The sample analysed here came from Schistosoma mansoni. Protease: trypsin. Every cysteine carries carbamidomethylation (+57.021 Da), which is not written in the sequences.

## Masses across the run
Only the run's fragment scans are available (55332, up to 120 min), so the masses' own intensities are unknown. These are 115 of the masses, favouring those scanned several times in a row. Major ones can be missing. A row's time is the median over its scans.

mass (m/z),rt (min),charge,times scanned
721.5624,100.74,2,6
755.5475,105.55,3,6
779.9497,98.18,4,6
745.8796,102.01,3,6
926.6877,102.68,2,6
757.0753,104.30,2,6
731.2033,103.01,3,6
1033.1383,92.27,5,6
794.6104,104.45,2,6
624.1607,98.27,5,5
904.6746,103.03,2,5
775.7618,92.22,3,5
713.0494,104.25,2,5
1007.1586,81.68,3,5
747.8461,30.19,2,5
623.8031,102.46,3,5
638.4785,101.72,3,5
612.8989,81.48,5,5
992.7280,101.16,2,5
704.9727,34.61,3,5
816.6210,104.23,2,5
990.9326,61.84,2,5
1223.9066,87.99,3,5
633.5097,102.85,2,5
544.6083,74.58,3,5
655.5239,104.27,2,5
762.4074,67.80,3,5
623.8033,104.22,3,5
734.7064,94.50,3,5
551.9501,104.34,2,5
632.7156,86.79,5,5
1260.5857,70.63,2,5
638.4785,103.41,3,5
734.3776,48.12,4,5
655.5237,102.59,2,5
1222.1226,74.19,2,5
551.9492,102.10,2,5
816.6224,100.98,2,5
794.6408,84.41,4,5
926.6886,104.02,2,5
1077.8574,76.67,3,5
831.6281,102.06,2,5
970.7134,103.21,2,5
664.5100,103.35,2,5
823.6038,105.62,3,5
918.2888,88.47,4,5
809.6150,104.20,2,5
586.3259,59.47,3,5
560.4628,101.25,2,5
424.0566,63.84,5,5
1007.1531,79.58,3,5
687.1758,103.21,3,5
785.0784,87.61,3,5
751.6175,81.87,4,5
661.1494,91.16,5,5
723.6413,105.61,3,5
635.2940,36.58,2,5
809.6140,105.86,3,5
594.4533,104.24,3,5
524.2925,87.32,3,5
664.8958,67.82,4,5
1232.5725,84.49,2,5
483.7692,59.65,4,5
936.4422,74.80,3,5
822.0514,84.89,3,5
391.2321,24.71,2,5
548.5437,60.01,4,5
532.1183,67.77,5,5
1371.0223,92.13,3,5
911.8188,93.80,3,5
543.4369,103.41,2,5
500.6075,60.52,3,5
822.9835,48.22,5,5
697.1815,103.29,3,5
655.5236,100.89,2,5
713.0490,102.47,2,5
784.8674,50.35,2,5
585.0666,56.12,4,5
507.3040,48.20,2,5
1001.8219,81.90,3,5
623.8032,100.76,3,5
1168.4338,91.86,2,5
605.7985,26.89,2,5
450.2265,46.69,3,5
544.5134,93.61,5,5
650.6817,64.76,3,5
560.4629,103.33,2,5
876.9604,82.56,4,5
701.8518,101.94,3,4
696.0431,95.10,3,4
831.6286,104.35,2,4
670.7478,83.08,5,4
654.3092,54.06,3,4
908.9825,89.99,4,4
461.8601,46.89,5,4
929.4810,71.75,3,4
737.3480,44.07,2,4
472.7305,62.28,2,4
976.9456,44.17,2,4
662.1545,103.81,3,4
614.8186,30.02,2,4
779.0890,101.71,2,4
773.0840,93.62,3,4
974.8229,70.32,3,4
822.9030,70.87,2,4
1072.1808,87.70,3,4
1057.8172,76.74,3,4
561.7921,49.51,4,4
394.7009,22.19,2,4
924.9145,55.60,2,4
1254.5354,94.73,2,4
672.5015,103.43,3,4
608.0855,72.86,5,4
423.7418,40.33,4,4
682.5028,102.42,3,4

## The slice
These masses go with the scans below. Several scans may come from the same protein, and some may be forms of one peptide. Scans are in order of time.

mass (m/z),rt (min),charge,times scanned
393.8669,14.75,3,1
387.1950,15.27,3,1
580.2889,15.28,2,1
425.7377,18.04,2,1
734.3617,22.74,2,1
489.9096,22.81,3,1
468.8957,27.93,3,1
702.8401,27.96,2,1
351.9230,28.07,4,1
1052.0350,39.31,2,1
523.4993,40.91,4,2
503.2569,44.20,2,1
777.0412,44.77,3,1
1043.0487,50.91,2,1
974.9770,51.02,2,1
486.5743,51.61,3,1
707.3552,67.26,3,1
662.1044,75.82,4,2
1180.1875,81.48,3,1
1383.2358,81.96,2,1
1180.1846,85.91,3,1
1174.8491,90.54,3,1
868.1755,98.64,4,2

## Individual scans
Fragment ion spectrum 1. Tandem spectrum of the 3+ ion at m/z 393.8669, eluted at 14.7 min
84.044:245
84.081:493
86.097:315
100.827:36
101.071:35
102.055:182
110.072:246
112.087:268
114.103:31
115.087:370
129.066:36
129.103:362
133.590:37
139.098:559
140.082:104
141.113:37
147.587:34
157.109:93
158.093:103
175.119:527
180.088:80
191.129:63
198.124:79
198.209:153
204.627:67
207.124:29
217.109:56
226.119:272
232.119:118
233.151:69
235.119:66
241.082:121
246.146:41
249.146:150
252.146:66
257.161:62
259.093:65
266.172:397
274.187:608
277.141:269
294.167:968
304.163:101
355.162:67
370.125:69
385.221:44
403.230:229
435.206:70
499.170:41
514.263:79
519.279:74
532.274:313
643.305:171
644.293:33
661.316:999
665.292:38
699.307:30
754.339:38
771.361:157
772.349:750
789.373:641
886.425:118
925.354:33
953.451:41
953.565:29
Top hit: RHPQEEEVR 0.99
Protein: Spectrin beta chain (A0A3Q0KNV9)
Identified fragments:
175.119 → y1
274.187 → y2
403.230 → y3
532.274 → y4
661.316 → y5
789.373 → y6
886.425 → y7
294.167 → b2
147.587 → b2^2+
519.279 → b4
157.109 → y1-H2O
158.093 → y1-NH3
257.161 → y2-NH3
385.221 → y3-H2O
514.263 → y4-H2O
643.305 → y5-H2O
644.293 → y5-NH3
771.361 → y6-H2O
772.349 → y6-NH3
435.206 → y7-NH3^2+
277.141 → b2-NH3
266.172 → a2
198.124 → int(PQ-CO)
207.124 → int(HP-CO)
226.119 → int(PQ)
235.119 → int(HP)
241.082 → int(EE-H2O)
259.093 → int(EE)
355.162 → int(PQE)
84.044 → imm(E-H2O)
101.071 → imm(Q)
102.055 → imm(E)
110.072 → imm(H)
112.087 → imm(R-NH3)

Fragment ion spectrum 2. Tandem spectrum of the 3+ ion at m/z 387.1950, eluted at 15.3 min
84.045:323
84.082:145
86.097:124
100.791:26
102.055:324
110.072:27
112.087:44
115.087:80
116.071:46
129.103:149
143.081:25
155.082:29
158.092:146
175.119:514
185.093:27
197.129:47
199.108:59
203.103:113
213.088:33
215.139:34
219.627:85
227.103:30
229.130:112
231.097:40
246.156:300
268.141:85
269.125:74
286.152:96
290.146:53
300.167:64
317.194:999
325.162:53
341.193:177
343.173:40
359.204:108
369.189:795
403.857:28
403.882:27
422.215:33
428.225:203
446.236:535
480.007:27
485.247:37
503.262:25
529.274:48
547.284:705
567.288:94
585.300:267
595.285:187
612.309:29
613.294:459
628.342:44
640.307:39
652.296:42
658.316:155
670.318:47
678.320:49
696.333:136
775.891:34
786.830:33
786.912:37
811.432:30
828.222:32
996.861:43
Top hit: ERTPETEAAR 0.99
Protein: Spectrin beta chain (A0A3Q0KNV9)
Identified fragments:
175.119 → y1
246.156 → y2
317.194 → y3
446.236 → y4
547.284 → y5
286.152 → b2
613.294 → b5
158.092 → y1-NH3
229.130 → y2-NH3
300.167 → y3-NH3
428.225 → y4-H2O
529.274 → y5-H2O
658.316 → y6-H2O
268.141 → b2-H2O
269.125 → b2-NH3
369.189 → b3-H2O
595.285 → b5-H2O
696.333 → b6-H2O
102.055 → a1
359.204 → a3
585.300 → a5
115.087 → int(AA-CO)
143.081 → int(AA)
199.108 → int(TP)
203.103 → int(ET-CO)
213.088 → int(ET-H2O)
227.103 → int(PE)
231.097 → int(ET)
84.045 → imm(E-H2O)
112.087 → imm(R-NH3)

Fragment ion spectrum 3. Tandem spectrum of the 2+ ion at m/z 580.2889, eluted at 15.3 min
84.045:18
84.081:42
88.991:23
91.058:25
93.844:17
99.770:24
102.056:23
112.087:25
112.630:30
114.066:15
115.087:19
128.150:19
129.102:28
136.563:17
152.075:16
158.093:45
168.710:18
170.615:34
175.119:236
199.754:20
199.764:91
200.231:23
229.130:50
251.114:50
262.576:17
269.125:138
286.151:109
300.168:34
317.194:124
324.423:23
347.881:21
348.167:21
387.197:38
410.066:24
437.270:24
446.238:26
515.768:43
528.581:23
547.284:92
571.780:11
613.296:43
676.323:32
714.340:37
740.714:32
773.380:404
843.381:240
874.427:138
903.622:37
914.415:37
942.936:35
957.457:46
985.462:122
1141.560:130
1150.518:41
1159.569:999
The same neutral mass as scan 2, in a different charge state and at about the same time. The peaks in common include scan 2's b2, b5, y1, y3, y4 and y5.
Top hit: ERTPETEAAR 0.99
Protein: Spectrin beta chain (A0A3Q0KNV9)
Identified fragments:
175.119 → y1
317.194 → y3
446.238 → y4
547.284 → y5
676.323 → y6
773.380 → y7
874.427 → y8
515.768 → y9^2+
286.151 → b2
387.197 → b3
613.296 → b5
714.340 → b6
843.381 → b7
914.415 → b8
985.462 → b9
158.093 → y1-NH3
229.130 → y2-NH3
300.168 → y3-NH3
269.125 → b2-NH3
102.056 → a1
571.780 → prec-NH3^2+
1159.569 → prec
84.045 → imm(E-H2O)
112.087 → imm(R-NH3)

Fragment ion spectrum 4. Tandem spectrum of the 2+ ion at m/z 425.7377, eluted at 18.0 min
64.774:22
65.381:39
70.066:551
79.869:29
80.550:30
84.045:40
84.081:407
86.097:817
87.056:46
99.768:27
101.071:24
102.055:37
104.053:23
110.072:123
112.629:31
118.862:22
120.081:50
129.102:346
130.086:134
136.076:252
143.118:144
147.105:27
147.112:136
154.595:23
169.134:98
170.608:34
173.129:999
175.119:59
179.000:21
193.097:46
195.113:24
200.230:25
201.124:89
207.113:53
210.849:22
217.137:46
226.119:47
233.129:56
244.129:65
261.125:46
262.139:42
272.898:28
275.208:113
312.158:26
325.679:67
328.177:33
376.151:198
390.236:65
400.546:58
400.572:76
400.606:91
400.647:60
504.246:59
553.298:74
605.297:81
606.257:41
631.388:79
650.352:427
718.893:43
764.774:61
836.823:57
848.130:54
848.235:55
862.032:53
Top hit: SIPYDKK 0.98
Protein: Inositol-1-monophosphatase (A0A5K4FD47)
Identified fragments:
147.112 → y1
275.208 → y2
390.236 → y3
553.298 → y4
650.352 → y5
325.679 → y5^2+
201.124 → b2
129.102 → y1-H2O
130.086 → y1-NH3
173.129 → a2
233.129 → int(PY-CO)
244.129 → int(DK)
261.125 → int(PY)
376.151 → int(PYD)
504.246 → int(PYDK)
70.066 → imm(P)
84.081 → imm(K-NH3)
86.097 → imm(L/I)
136.076 → imm(Y)

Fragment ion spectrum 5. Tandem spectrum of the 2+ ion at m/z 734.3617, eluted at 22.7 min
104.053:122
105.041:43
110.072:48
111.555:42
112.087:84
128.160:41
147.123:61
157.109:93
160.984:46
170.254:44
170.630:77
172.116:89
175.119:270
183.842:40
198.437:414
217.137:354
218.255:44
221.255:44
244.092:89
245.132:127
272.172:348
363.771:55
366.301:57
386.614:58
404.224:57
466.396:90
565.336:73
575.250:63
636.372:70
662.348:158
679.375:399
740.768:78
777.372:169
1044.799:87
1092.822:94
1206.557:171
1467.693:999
Top hit: MLSNEVDNHRPR 0.99
Protein: Spectrin beta chain (A0A3Q0KNV9)
Identified fragments:
175.119 → y1
272.172 → y2
565.336 → y4
679.375 → y5
245.132 → b2
575.250 → b5
157.109 → y1-H2O
662.348 → y5-NH3
777.372 → y6-NH3
1206.557 → y10-NH3
217.137 → a2
244.092 → int(NE)
104.053 → imm(M)
110.072 → imm(H)
112.087 → imm(R-NH3)

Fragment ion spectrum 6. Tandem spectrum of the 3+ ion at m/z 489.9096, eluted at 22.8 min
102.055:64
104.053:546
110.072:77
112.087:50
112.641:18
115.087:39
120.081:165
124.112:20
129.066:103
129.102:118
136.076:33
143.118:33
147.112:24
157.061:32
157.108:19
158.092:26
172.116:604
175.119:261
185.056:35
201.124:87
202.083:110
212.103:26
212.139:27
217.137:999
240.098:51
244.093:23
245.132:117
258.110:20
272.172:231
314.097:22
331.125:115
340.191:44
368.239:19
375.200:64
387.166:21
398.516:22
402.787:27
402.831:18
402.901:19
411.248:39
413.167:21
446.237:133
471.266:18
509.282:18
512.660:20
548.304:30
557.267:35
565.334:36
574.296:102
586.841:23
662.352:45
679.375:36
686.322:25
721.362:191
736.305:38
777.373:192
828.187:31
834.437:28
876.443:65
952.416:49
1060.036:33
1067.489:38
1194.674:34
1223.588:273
Same neutral mass as scan 5, in a different charge state and at about the same time. Shared peaks include scan 5's b2, y1, y2, y4 and y5.
Top hit: MLSNEVDNHRPR 0.90
Protein: Spectrin beta chain (A0A3Q0KNV9)
Identified fragments:
175.119 → y1
272.172 → y2
565.334 → y4
679.375 → y5
340.191 → y5^2+
1223.588 → y10
245.132 → b2
157.108 → y1-H2O
158.092 → y1-NH3
411.248 → y3-NH3
548.304 → y4-NH3
662.352 → y5-NH3
777.373 → y6-NH3
876.443 → y7-NH3
217.137 → a2
201.124 → int(LS)
202.083 → int(SN)
244.093 → int(NE)
331.125 → int(SNE)
102.055 → imm(E)
104.053 → imm(M)
110.072 → imm(H)
112.087 → imm(R-NH3)
Probable co-eluting peptide: EQFQAAER (2+, m/z 489.74): b2 258.110, y3 375.200, y4 446.237, y5 574.296, y6 721.362

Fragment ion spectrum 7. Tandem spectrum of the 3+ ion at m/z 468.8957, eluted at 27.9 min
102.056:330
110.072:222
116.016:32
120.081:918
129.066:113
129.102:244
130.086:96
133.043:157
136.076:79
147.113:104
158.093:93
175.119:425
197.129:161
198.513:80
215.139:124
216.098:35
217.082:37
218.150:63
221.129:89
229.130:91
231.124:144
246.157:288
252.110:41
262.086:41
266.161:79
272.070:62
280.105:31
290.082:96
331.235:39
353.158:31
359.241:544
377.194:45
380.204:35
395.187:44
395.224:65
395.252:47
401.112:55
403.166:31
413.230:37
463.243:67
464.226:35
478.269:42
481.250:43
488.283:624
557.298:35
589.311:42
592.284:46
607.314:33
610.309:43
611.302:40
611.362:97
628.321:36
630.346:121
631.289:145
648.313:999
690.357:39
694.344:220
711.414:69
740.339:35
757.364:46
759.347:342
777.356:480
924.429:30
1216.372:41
Top hit: KHNTFECELAR 0.99
Protein: Spectrin beta chain (A0A3Q0KNV9)
Identified fragments:
175.119 → y1
246.157 → y2
359.241 → y3
488.283 → y4
648.313 → y5
777.356 → y6
924.429 → y7
266.161 → b2
380.204 → b3
481.250 → b4
628.321 → b5
757.364 → b6
158.093 → y1-NH3
229.130 → y2-NH3
631.289 → y5-NH3
759.347 → y6-H2O
463.243 → b4-H2O
464.226 → b4-NH3
610.309 → b5-H2O
740.339 → b6-NH3
216.098 → int(NT)
252.110 → int(HN)
262.086 → int(EC-CO)
272.070 → int(EC-H2O)
290.082 → int(EC)
353.158 → int(HNT)
403.166 → int(CEL)
102.056 → imm(E)
110.072 → imm(H)
120.081 → imm(F)
133.043 → imm(C(cam))

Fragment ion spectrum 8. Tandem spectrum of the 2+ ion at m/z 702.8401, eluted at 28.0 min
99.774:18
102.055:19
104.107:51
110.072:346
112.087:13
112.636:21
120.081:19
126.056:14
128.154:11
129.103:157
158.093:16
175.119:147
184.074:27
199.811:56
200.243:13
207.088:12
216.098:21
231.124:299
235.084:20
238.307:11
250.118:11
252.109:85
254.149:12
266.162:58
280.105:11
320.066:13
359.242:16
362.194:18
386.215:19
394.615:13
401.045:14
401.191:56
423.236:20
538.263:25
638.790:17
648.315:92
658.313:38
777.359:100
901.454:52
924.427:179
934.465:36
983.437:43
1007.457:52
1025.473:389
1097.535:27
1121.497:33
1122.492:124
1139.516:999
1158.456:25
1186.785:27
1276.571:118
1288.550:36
The same neutral mass as scan 7, at another charge and at about the same time. Recurring here: that scan's b2, y1, y3, y5, y6 and y7.
Top hit: KHNTFECELAR 0.99
Protein: Spectrin beta chain (A0A3Q0KNV9)
Identified fragments:
175.119 → y1
359.242 → y3
648.315 → y5
777.359 → y6
924.427 → y7
1025.473 → y8
1139.516 → y9
1276.571 → y10
638.790 → y10^2+
266.162 → b2
158.093 → y1-NH3
1007.457 → y8-H2O
1121.497 → y9-H2O
1122.492 → y9-NH3
362.194 → b3-H2O
216.098 → int(NT)
252.109 → int(HN)
102.055 → imm(E)
110.072 → imm(H)
112.087 → imm(R-NH3)
120.081 → imm(F)

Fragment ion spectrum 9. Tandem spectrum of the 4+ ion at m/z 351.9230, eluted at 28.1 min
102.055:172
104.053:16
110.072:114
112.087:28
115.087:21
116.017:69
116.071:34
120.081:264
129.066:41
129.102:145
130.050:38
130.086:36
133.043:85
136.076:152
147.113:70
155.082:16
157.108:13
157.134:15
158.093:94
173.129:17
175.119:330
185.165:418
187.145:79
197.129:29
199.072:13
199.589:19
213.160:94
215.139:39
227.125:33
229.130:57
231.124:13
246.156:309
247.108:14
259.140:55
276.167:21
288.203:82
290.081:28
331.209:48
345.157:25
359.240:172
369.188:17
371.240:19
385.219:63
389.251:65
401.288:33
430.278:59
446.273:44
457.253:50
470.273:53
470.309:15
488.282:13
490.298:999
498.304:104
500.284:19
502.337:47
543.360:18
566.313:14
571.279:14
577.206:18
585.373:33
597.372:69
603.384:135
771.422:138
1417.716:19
Same neutral mass as scan 7, in a different charge state and at about the same time. Recurring here: scan 7's y1, y2, y3 and y4.
Top hit: KHNTFECELAR 0.90
Protein: Spectrin beta chain (A0A3Q0KNV9)
Identified fragments:
175.119 → y1
246.156 → y2
359.240 → y3
488.282 → y4
157.108 → y1-H2O
158.093 → y1-NH3
229.130 → y2-NH3
470.273 → y4-H2O
102.055 → imm(E)
110.072 → imm(H)
112.087 → imm(R-NH3)
120.081 → imm(F)
133.043 → imm(C(cam))
Probable co-eluting peptide: LRDLVAPNR (3+, m/z 351.88): b3 385.219, y4 457.253, b4 498.304, b5 597.372

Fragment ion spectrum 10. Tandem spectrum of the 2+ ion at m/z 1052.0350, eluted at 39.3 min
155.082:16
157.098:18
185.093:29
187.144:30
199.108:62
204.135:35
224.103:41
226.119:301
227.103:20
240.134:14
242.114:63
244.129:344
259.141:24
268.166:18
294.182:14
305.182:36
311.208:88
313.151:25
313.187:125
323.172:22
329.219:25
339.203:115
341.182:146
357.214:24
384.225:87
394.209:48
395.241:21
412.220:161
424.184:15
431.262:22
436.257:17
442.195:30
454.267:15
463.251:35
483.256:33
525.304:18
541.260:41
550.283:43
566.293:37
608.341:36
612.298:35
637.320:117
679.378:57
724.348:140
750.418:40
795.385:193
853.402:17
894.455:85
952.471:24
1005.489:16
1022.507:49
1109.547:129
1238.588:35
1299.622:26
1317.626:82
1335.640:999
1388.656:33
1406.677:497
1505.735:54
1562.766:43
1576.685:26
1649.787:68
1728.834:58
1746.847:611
Top hit: AATLPSGVAPESQVASSSSATGK 0.99
Protein: Spectrin beta chain (A0A3Q0KNV9)
Identified fragments:
204.135 → y2
305.182 → y3
463.251 → y5
550.283 → y6
637.320 → y7
724.348 → y8
795.385 → y9
894.455 → y10
1022.507 → y11
1109.547 → y12
1238.588 → y13
1335.640 → y14
1406.677 → y15
1505.735 → y16
1562.766 → y17
1649.787 → y18
1746.847 → y19
244.129 → b3
357.214 → b4
454.267 → b5
1005.489 → y11-NH3
1317.626 → y14-H2O
1388.656 → y15-H2O
1728.834 → y19-H2O
226.119 → b3-H2O
339.203 → b4-H2O
436.257 → b5-H2O
679.378 → b8-H2O
750.418 → b9-H2O
329.219 → a4
157.098 → int(GV)
185.093 → int(PS)
199.108 → int(PE-CO)
224.103 → int(PSG-H2O)
227.103 → int(PE)
242.114 → int(PSG)
268.166 → int(VAP)
341.182 → int(PSGV)
412.220 → int(PSGVA)
442.195 → int(PESQ)
541.260 → int(PESQV)
612.298 → int(PESQVA)

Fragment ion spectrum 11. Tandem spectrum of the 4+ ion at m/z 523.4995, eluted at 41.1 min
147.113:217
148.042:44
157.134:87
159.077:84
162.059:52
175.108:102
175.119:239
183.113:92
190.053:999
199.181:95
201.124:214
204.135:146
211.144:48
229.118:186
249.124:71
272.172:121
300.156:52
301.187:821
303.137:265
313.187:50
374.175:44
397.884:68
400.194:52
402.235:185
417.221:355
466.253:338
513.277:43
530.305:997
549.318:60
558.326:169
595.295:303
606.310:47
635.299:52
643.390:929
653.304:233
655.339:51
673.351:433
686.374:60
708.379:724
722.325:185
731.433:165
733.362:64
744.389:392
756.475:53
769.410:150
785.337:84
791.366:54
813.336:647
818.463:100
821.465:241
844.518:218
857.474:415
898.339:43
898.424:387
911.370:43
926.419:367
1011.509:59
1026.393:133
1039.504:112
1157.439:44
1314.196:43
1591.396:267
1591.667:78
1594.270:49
Top hit: IDAVCHEGEQMILEGHPR 0.90
Protein: Spectrin beta chain (A0A3Q0KNV9)
Identified fragments:
175.119 → y1
272.172 → y2
466.253 → y4
595.295 → y5
708.379 → y6
821.465 → y7
229.118 → b2
300.156 → b3
201.124 → a2

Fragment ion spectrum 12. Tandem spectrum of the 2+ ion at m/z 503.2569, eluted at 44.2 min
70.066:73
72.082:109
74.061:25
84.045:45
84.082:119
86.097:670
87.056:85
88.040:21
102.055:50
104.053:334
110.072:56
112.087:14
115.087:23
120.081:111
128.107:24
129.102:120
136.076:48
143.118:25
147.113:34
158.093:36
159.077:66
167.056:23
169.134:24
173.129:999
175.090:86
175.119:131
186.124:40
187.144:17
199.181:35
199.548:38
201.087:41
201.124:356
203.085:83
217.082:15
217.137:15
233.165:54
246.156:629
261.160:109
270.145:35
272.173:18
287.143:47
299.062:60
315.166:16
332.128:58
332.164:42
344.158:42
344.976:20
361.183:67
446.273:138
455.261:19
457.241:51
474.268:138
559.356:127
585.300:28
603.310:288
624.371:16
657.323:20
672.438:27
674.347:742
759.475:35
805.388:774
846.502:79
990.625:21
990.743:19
Top hit: SLMAEIDAR 0.99
Protein: Spectrin beta chain (A0A3Q0KNV9)
Identified fragments:
175.119 → y1
246.156 → y2
361.183 → y3
474.268 → y4
603.310 → y5
674.347 → y6
805.388 → y7
201.124 → b2
332.164 → b3
158.093 → y1-NH3
344.158 → y3-NH3
457.241 → y4-NH3
585.300 → y5-H2O
657.323 → y6-NH3
173.129 → a2
175.090 → int(MA-CO)
201.087 → int(AE)
203.085 → int(MA)
332.128 → int(MAE)
84.045 → imm(E-H2O)
86.097 → imm(L/I)
88.040 → imm(D)
102.055 → imm(E)
104.053 → imm(M)
112.087 → imm(R-NH3)

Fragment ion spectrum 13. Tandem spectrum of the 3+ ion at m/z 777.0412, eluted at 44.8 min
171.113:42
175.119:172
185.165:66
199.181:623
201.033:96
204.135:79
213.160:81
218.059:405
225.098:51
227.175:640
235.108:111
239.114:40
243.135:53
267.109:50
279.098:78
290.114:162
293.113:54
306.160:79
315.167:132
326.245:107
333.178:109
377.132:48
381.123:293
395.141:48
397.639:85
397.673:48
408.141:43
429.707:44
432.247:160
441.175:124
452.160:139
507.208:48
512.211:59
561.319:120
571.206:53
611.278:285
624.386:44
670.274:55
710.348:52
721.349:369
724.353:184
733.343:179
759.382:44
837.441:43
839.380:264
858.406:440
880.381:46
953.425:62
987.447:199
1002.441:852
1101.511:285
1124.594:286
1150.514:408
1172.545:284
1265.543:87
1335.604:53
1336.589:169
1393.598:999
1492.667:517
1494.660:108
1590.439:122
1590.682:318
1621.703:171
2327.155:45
Top hit: ILVASSHEVGADYEHCCLLR 0.99
Protein: Spectrin beta chain (A0A3Q0KNV9)
Identified fragments:
175.119 → y1
561.319 → y4
721.349 → y5
858.406 → y6
429.707 → y6^2+
987.447 → y7
1150.514 → y8
1265.543 → y9
1336.589 → y10
1393.598 → y11
1492.667 → y12
1621.703 → y13
1002.441 → y17^2+
227.175 → b2
326.245 → b3
837.441 → b8
199.181 → a2
171.113 → int(VA)
185.165 → int(LV-CO)
213.160 → int(LV)
225.098 → int(SH)
239.114 → int(HE-CO)
267.109 → int(HE)
279.098 → int(DY)
293.113 → int(YE)
408.141 → int(DYE)
441.175 → int(SSHE)

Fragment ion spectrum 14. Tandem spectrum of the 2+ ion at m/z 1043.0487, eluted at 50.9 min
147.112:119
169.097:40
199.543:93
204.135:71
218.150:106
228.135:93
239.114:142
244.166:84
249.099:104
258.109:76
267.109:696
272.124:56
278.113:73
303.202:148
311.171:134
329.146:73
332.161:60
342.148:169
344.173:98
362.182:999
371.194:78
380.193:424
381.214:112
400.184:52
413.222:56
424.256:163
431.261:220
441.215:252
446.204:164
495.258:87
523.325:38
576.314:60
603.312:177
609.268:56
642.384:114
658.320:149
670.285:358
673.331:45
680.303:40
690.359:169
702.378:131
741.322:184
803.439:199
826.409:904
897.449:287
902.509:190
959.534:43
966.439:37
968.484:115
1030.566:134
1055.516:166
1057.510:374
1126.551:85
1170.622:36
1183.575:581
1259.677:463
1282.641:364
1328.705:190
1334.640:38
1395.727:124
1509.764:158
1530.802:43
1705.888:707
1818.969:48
Top hit: HELPVNLVGASAAPAYNYAK 0.90
Protein: Spectrin beta chain (A0A3Q0KNV9)
Identified fragments:
147.112 → y1
218.150 → y2
381.214 → y3
495.258 → y4
658.320 → y5
826.409 → y7
897.449 → y8
968.484 → y9
1055.516 → y10
1126.551 → y11
1183.575 → y12
1282.641 → y13
1395.727 → y14
1509.764 → y15
1705.888 → y17
1818.969 → y18
267.109 → b2
380.193 → b3
576.314 → b5
690.359 → b6
803.439 → b7
902.509 → b8
959.534 → b9
1030.566 → b10
1259.677 → b13
249.099 → b2-H2O
362.182 → b3-H2O
673.331 → b6-NH3
1170.622 → b12-H2O
239.114 → a2
169.097 → int(AP)
228.135 → int(NL)
278.113 → int(YN)
311.171 → int(PVN)
332.161 → int(PAY)
424.256 → int(LPVN)
446.204 → int(PAYN)
523.325 → int(PVNLV)
609.268 → int(PAYNY)
680.303 → int(PAYNYA)

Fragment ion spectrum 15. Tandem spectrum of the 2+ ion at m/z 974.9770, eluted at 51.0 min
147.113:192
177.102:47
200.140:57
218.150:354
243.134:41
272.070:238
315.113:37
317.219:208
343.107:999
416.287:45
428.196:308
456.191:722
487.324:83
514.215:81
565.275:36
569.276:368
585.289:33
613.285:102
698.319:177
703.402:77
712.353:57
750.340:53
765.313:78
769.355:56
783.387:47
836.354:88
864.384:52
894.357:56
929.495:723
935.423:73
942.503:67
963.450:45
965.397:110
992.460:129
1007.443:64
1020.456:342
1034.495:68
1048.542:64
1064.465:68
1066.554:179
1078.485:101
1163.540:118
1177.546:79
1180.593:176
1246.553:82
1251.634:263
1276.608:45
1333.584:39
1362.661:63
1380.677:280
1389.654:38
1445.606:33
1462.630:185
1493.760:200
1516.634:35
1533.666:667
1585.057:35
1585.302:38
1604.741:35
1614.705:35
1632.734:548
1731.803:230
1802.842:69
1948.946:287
Top hit: CQ(-nh3)ALLEANHPESEAVVAK 0.75
Protein: Spectrin beta chain (A0A3Q0KNV9), if the peptide is right
Identified fragments:
147.113 → y1
218.150 → y2
317.219 → y3
416.287 → y4
487.324 → y5
703.402 → y7
929.495 → y9
1066.554 → y10
1180.593 → y11
1251.634 → y12
1380.677 → y13
1493.760 → y14
272.070 → b2
343.107 → b3
456.191 → b4
569.276 → b5
698.319 → b6
769.355 → b7
1020.456 → b9
1246.553 → b11
1333.584 → b12
1462.630 → b13
1533.666 → b14
1632.734 → b15
1731.803 → b16
1802.842 → b17
200.140 → y2-H2O
1048.542 → y10-H2O
1362.661 → y13-H2O
1445.606 → b13-NH3
1516.634 → b14-NH3
315.113 → a3
428.196 → a4
992.460 → a9
1604.741 → a15
1948.946 → prec
243.134 → int(LE)
514.215 → int(PESEA)
613.285 → int(PESEAV)

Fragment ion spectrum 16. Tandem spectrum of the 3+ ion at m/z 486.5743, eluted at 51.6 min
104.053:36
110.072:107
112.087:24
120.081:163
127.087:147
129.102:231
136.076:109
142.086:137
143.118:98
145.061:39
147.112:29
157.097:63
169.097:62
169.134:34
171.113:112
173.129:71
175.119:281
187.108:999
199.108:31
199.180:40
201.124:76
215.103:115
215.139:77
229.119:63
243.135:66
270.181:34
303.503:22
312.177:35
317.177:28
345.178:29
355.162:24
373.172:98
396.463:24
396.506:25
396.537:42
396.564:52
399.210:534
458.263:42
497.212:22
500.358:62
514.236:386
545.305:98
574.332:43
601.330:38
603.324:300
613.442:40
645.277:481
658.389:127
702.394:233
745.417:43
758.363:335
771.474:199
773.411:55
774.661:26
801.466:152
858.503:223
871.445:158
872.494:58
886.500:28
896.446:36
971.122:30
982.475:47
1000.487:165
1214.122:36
Top hit: DVSGVELLMN(deam)SHR 0.99
Protein: Spectrin beta chain (A0A3Q0KNV9)
Identified fragments:
175.119 → y1
312.177 → y2
399.210 → y3
514.236 → y4
645.277 → y5
758.363 → y6
871.445 → y7
1000.487 → y8
215.103 → b2
497.212 → y4-NH3
982.475 → y8-H2O
187.108 → a2
129.102 → int(GV-CO)
145.061 → int(SG)
157.097 → int(GV)
201.124 → int(VE-CO)
215.139 → int(EL-CO)
229.119 → int(VE)
243.135 → int(EL)
373.172 → int(SGVE)
104.053 → imm(M)
110.072 → imm(H)
112.087 → imm(R-NH3)

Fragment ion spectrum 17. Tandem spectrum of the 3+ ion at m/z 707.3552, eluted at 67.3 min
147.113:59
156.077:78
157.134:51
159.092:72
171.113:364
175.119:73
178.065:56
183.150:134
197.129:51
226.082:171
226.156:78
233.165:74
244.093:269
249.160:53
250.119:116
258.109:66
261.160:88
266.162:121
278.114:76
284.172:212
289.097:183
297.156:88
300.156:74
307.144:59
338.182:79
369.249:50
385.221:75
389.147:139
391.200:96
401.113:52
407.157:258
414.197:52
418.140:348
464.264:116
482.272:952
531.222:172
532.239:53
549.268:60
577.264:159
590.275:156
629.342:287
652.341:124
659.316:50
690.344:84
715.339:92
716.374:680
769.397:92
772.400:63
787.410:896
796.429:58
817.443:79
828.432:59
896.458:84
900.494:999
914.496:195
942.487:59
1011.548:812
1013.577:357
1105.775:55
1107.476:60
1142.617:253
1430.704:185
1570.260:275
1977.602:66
Top hit: AVENYICQEILASFPTHK 0.99
Protein: Inositol-1-monophosphatase (A0A5K4FD47)
Identified fragments:
147.113 → y1
284.172 → y2
385.221 → y3
482.272 → y4
629.342 → y5
716.374 → y6
787.410 → y7
900.494 → y8
1013.577 → y9
1142.617 → y10
1430.704 → y12
772.400 → y13^2+
171.113 → b2
300.156 → b3
414.197 → b4
577.264 → b5
690.344 → b6
1107.476 → b9
266.162 → y2-H2O
464.264 → y4-H2O
769.397 → y7-H2O
549.268 → a5
226.082 → int(EN-H2O)
244.093 → int(EN)
250.119 → int(NY-CO)
258.109 → int(QE)
278.114 → int(NY)
289.097 → int(CQ)
389.147 → int(ENY-H2O)
391.200 → int(NYI)
407.157 → int(ENY)
418.140 → int(CQE)
531.222 → int(ICQE)

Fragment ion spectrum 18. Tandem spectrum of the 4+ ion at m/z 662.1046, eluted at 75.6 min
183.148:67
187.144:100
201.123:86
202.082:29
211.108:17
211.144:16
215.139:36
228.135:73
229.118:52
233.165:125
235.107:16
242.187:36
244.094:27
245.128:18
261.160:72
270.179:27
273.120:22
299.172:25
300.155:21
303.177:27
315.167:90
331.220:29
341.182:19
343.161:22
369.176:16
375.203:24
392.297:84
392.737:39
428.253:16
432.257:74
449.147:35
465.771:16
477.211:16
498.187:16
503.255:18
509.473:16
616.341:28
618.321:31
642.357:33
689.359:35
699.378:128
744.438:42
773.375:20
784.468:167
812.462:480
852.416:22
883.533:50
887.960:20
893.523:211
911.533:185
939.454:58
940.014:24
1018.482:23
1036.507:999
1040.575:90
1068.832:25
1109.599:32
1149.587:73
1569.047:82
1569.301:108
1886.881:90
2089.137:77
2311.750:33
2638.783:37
Top hit: LGSRVEGIVEAANSLLPSYAADKER 0.99
Protein: Spectrin beta chain (A0A3Q0KNV9)
Identified fragments:
432.257 → y3
618.321 → y5
689.359 → y6
852.416 → y7
939.454 → y8
1036.507 → y9
1149.587 → y10
642.357 → b6
699.378 → b7
812.462 → b8
911.533 → b9
1040.575 → b10
893.523 → b9-H2O
784.468 → a8
883.533 → a9
183.148 → int(LP-CO)
201.123 → int(SL)
202.082 → int(NS)
211.108 → int(VE-H2O)
211.144 → int(LP)
229.118 → int(VE)
235.107 → int(YA)
270.179 → int(GIV)
273.120 → int(ANS)
300.155 → int(EGI)
315.167 → int(NSL)
428.253 → int(NSLL)

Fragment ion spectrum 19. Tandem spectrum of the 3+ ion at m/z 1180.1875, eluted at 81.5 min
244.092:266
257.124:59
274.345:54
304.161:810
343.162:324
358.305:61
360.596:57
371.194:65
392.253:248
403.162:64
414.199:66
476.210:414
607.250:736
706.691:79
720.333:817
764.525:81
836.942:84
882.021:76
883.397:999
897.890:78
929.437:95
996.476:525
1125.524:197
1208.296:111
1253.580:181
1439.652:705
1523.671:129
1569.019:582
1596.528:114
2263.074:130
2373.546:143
Top hit: NEVAQQYLFDASEAEAWM(ox)GEQELYLMGDER 0.90
Protein: Spectrin beta chain (A0A3Q0KNV9)
Identified fragments:
304.161 → y2
476.210 → y4
607.250 → y5
720.333 → y6
883.397 → y7
996.476 → y8
1125.524 → y9
1253.580 → y10
1439.652 → y12
244.092 → b2
343.162 → b3
414.199 → b4
929.437 → b8-NH3
257.124 → int(QQ)
371.194 → int(QEL)

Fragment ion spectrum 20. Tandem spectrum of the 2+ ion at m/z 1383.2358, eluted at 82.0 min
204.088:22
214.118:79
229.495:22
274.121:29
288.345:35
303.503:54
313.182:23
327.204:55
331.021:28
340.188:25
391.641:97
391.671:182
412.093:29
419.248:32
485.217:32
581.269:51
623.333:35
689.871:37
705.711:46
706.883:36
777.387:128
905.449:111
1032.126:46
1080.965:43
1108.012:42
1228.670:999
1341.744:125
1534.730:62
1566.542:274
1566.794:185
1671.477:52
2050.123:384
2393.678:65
Top hit: NVICAGTPELANALIPLIQPVGYARD 0.90
Protein: Inositol-1-monophosphatase (A0A5K4FD47)
Identified fragments:
581.269 → y5
777.387 → y7
905.449 → y8
1228.670 → y11
1341.744 → y12
2050.123 → y19
214.118 → b2
327.204 → b3
274.121 → int(IC)
340.188 → int(PEL)

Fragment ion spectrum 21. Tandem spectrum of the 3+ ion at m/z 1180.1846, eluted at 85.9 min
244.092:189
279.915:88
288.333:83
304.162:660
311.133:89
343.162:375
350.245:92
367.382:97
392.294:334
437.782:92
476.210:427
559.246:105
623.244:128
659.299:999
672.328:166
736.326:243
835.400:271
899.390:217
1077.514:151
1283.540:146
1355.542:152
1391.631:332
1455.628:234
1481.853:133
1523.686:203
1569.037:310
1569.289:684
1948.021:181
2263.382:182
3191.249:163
The same precursor as scan 19, but 4 min later. A modification may sit on another residue here, which would move the fragments between the two sites. Recurring here: that scan's b2, b3, y2 and y4.
Top hit: NEVAQQYLFDASEAEAWMGEQELYLM(ox)GDER 0.90
Protein: Spectrin beta chain (A0A3Q0KNV9)
Identified fragments:
304.162 → y2
476.210 → y4
623.244 → y5
736.326 → y6
899.390 → y7
1455.628 → y12
244.092 → b2
343.162 → b3
559.246 → y5-CH4SO
672.328 → y6-CH4SO
1077.514 → y9-CH4SO

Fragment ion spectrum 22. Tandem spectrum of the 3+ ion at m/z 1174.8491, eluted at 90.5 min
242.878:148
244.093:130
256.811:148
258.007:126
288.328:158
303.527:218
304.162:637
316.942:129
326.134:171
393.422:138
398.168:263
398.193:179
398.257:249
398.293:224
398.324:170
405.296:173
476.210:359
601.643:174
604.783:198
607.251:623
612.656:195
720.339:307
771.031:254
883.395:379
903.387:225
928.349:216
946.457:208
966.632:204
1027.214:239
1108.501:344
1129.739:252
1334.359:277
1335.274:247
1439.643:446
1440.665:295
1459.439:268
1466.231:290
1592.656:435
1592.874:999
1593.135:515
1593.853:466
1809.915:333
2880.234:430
Against scan 21, this peptide measures about 16.01 Da lighter. Shared peaks include scan 21's b2, y2 and y4. Moved by the same mass: that scan's y5 to 607.251, y7 to 883.395, y12 to 1439.643.
Top hit: NEVAQQYLFDASEAEAWMGEQELYLMGDER 0.90
Protein: Spectrin beta chain (A0A3Q0KNV9)
Identified fragments:
304.162 → y2
476.210 → y4
607.251 → y5
720.339 → y6
883.395 → y7
1439.643 → y12
244.093 → b2
946.457 → b8
1108.501 → y9-NH3
326.134 → b3-NH3

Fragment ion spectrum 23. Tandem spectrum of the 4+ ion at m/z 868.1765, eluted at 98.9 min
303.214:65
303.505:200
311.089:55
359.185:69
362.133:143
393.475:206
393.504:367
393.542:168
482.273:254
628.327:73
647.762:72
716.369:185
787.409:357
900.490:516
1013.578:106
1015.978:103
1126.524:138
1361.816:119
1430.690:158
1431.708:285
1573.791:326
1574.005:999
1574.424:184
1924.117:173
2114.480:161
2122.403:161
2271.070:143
Against scan 17, the neutral mass is about 1349.63 Da heavier. Recurring here: scan 17's y4, y6, y7, y8, y9 and y12.
Top hit: ESYADLVTEVDKAVENYICQEILASFPTHK 0.60
Protein: Inositol-1-monophosphatase (A0A5K4FD47), if the peptide is right
Identified fragments:
482.273 → y4
716.369 → y6
787.409 → y7
900.490 → y8
1013.578 → y9
1430.690 → y12
362.133 → b3-H2O

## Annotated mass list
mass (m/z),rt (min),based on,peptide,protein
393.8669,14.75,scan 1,RHPQEEEVR,Spectrin beta chain (A0A3Q0KNV9)
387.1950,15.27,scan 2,ERTPETEAAR,Spectrin beta chain (A0A3Q0KNV9)
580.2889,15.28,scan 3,ERTPETEAAR,Spectrin beta chain (A0A3Q0KNV9)
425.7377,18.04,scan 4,SIPYDKK,Inositol-1-monophosphatase (A0A5K4FD47)
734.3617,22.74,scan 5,MLSNEVDNHRPR,Spectrin beta chain (A0A3Q0KNV9)
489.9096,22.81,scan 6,MLSNEVDNHRPR,Spectrin beta chain (A0A3Q0KNV9)
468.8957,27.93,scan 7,KHNTFECELAR,Spectrin beta chain (A0A3Q0KNV9)
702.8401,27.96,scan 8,KHNTFECELAR,Spectrin beta chain (A0A3Q0KNV9)
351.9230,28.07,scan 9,KHNTFECELAR,Spectrin beta chain (A0A3Q0KNV9)
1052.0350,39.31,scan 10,AATLPSGVAPESQVASSSSATGK,Spectrin beta chain (A0A3Q0KNV9)
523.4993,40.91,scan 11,IDAVCHEGEQMILEGHPR,Spectrin beta chain (A0A3Q0KNV9)
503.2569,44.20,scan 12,SLMAEIDAR,Spectrin beta chain (A0A3Q0KNV9)
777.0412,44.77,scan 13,ILVASSHEVGADYEHCCLLR,Spectrin beta chain (A0A3Q0KNV9)
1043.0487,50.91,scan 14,HELPVNLVGASAAPAYNYAK,Spectrin beta chain (A0A3Q0KNV9)
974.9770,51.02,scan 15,CQ(-nh3)ALLEANHPESEAVVAK (uncertain),"Spectrin beta chain (A0A3Q0KNV9), if the peptide is right"
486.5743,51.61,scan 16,DVSGVELLMN(deam)SHR,Spectrin beta chain (A0A3Q0KNV9)
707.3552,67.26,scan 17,AVENYICQEILASFPTHK,Inositol-1-monophosphatase (A0A5K4FD47)
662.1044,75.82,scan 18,LGSRVEGIVEAANSLLPSYAADKER,Spectrin beta chain (A0A3Q0KNV9)
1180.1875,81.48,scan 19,NEVAQQYLFDASEAEAWM(ox)GEQELYLMGDER,Spectrin beta chain (A0A3Q0KNV9)
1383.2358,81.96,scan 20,NVICAGTPELANALIPLIQPVGYARD,Inositol-1-monophosphatase (A0A5K4FD47)
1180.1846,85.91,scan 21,NEVAQQYLFDASEAEAWMGEQELYLM(ox)GDER,Spectrin beta chain (A0A3Q0KNV9)
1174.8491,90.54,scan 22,NEVAQQYLFDASEAEAWMGEQELYLMGDER,Spectrin beta chain (A0A3Q0KNV9)
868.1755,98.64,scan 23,ESYADLVTEVDKAVENYICQEILASFPTHK (uncertain),"Inositol-1-monophosphatase (A0A5K4FD47), if the peptide is right"

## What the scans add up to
- Scans 1, 2, 3, 5, 6, 7, 8, 9, 10, 11, 12, 13, 14, 16, 18, 19, 21 and 22: 12 peptides of Spectrin beta chain (A0A3Q0KNV9). These scans cover residues 1540-1569, 1601-1630, 1728-1747, 1855-1890, 1952-1973, 1991-1999, 2098-2107, 2235-2254 and 2308-2330 of its 2340 residues. Scan 15 may belong here too.
- Scans 4, 17 and 20: 3 peptides of Inositol-1-monophosphatase (A0A5K4FD47). These scans cover residues 25-31, 44-61 and 241-266 of its 266 residues. Scan 23 may belong here too.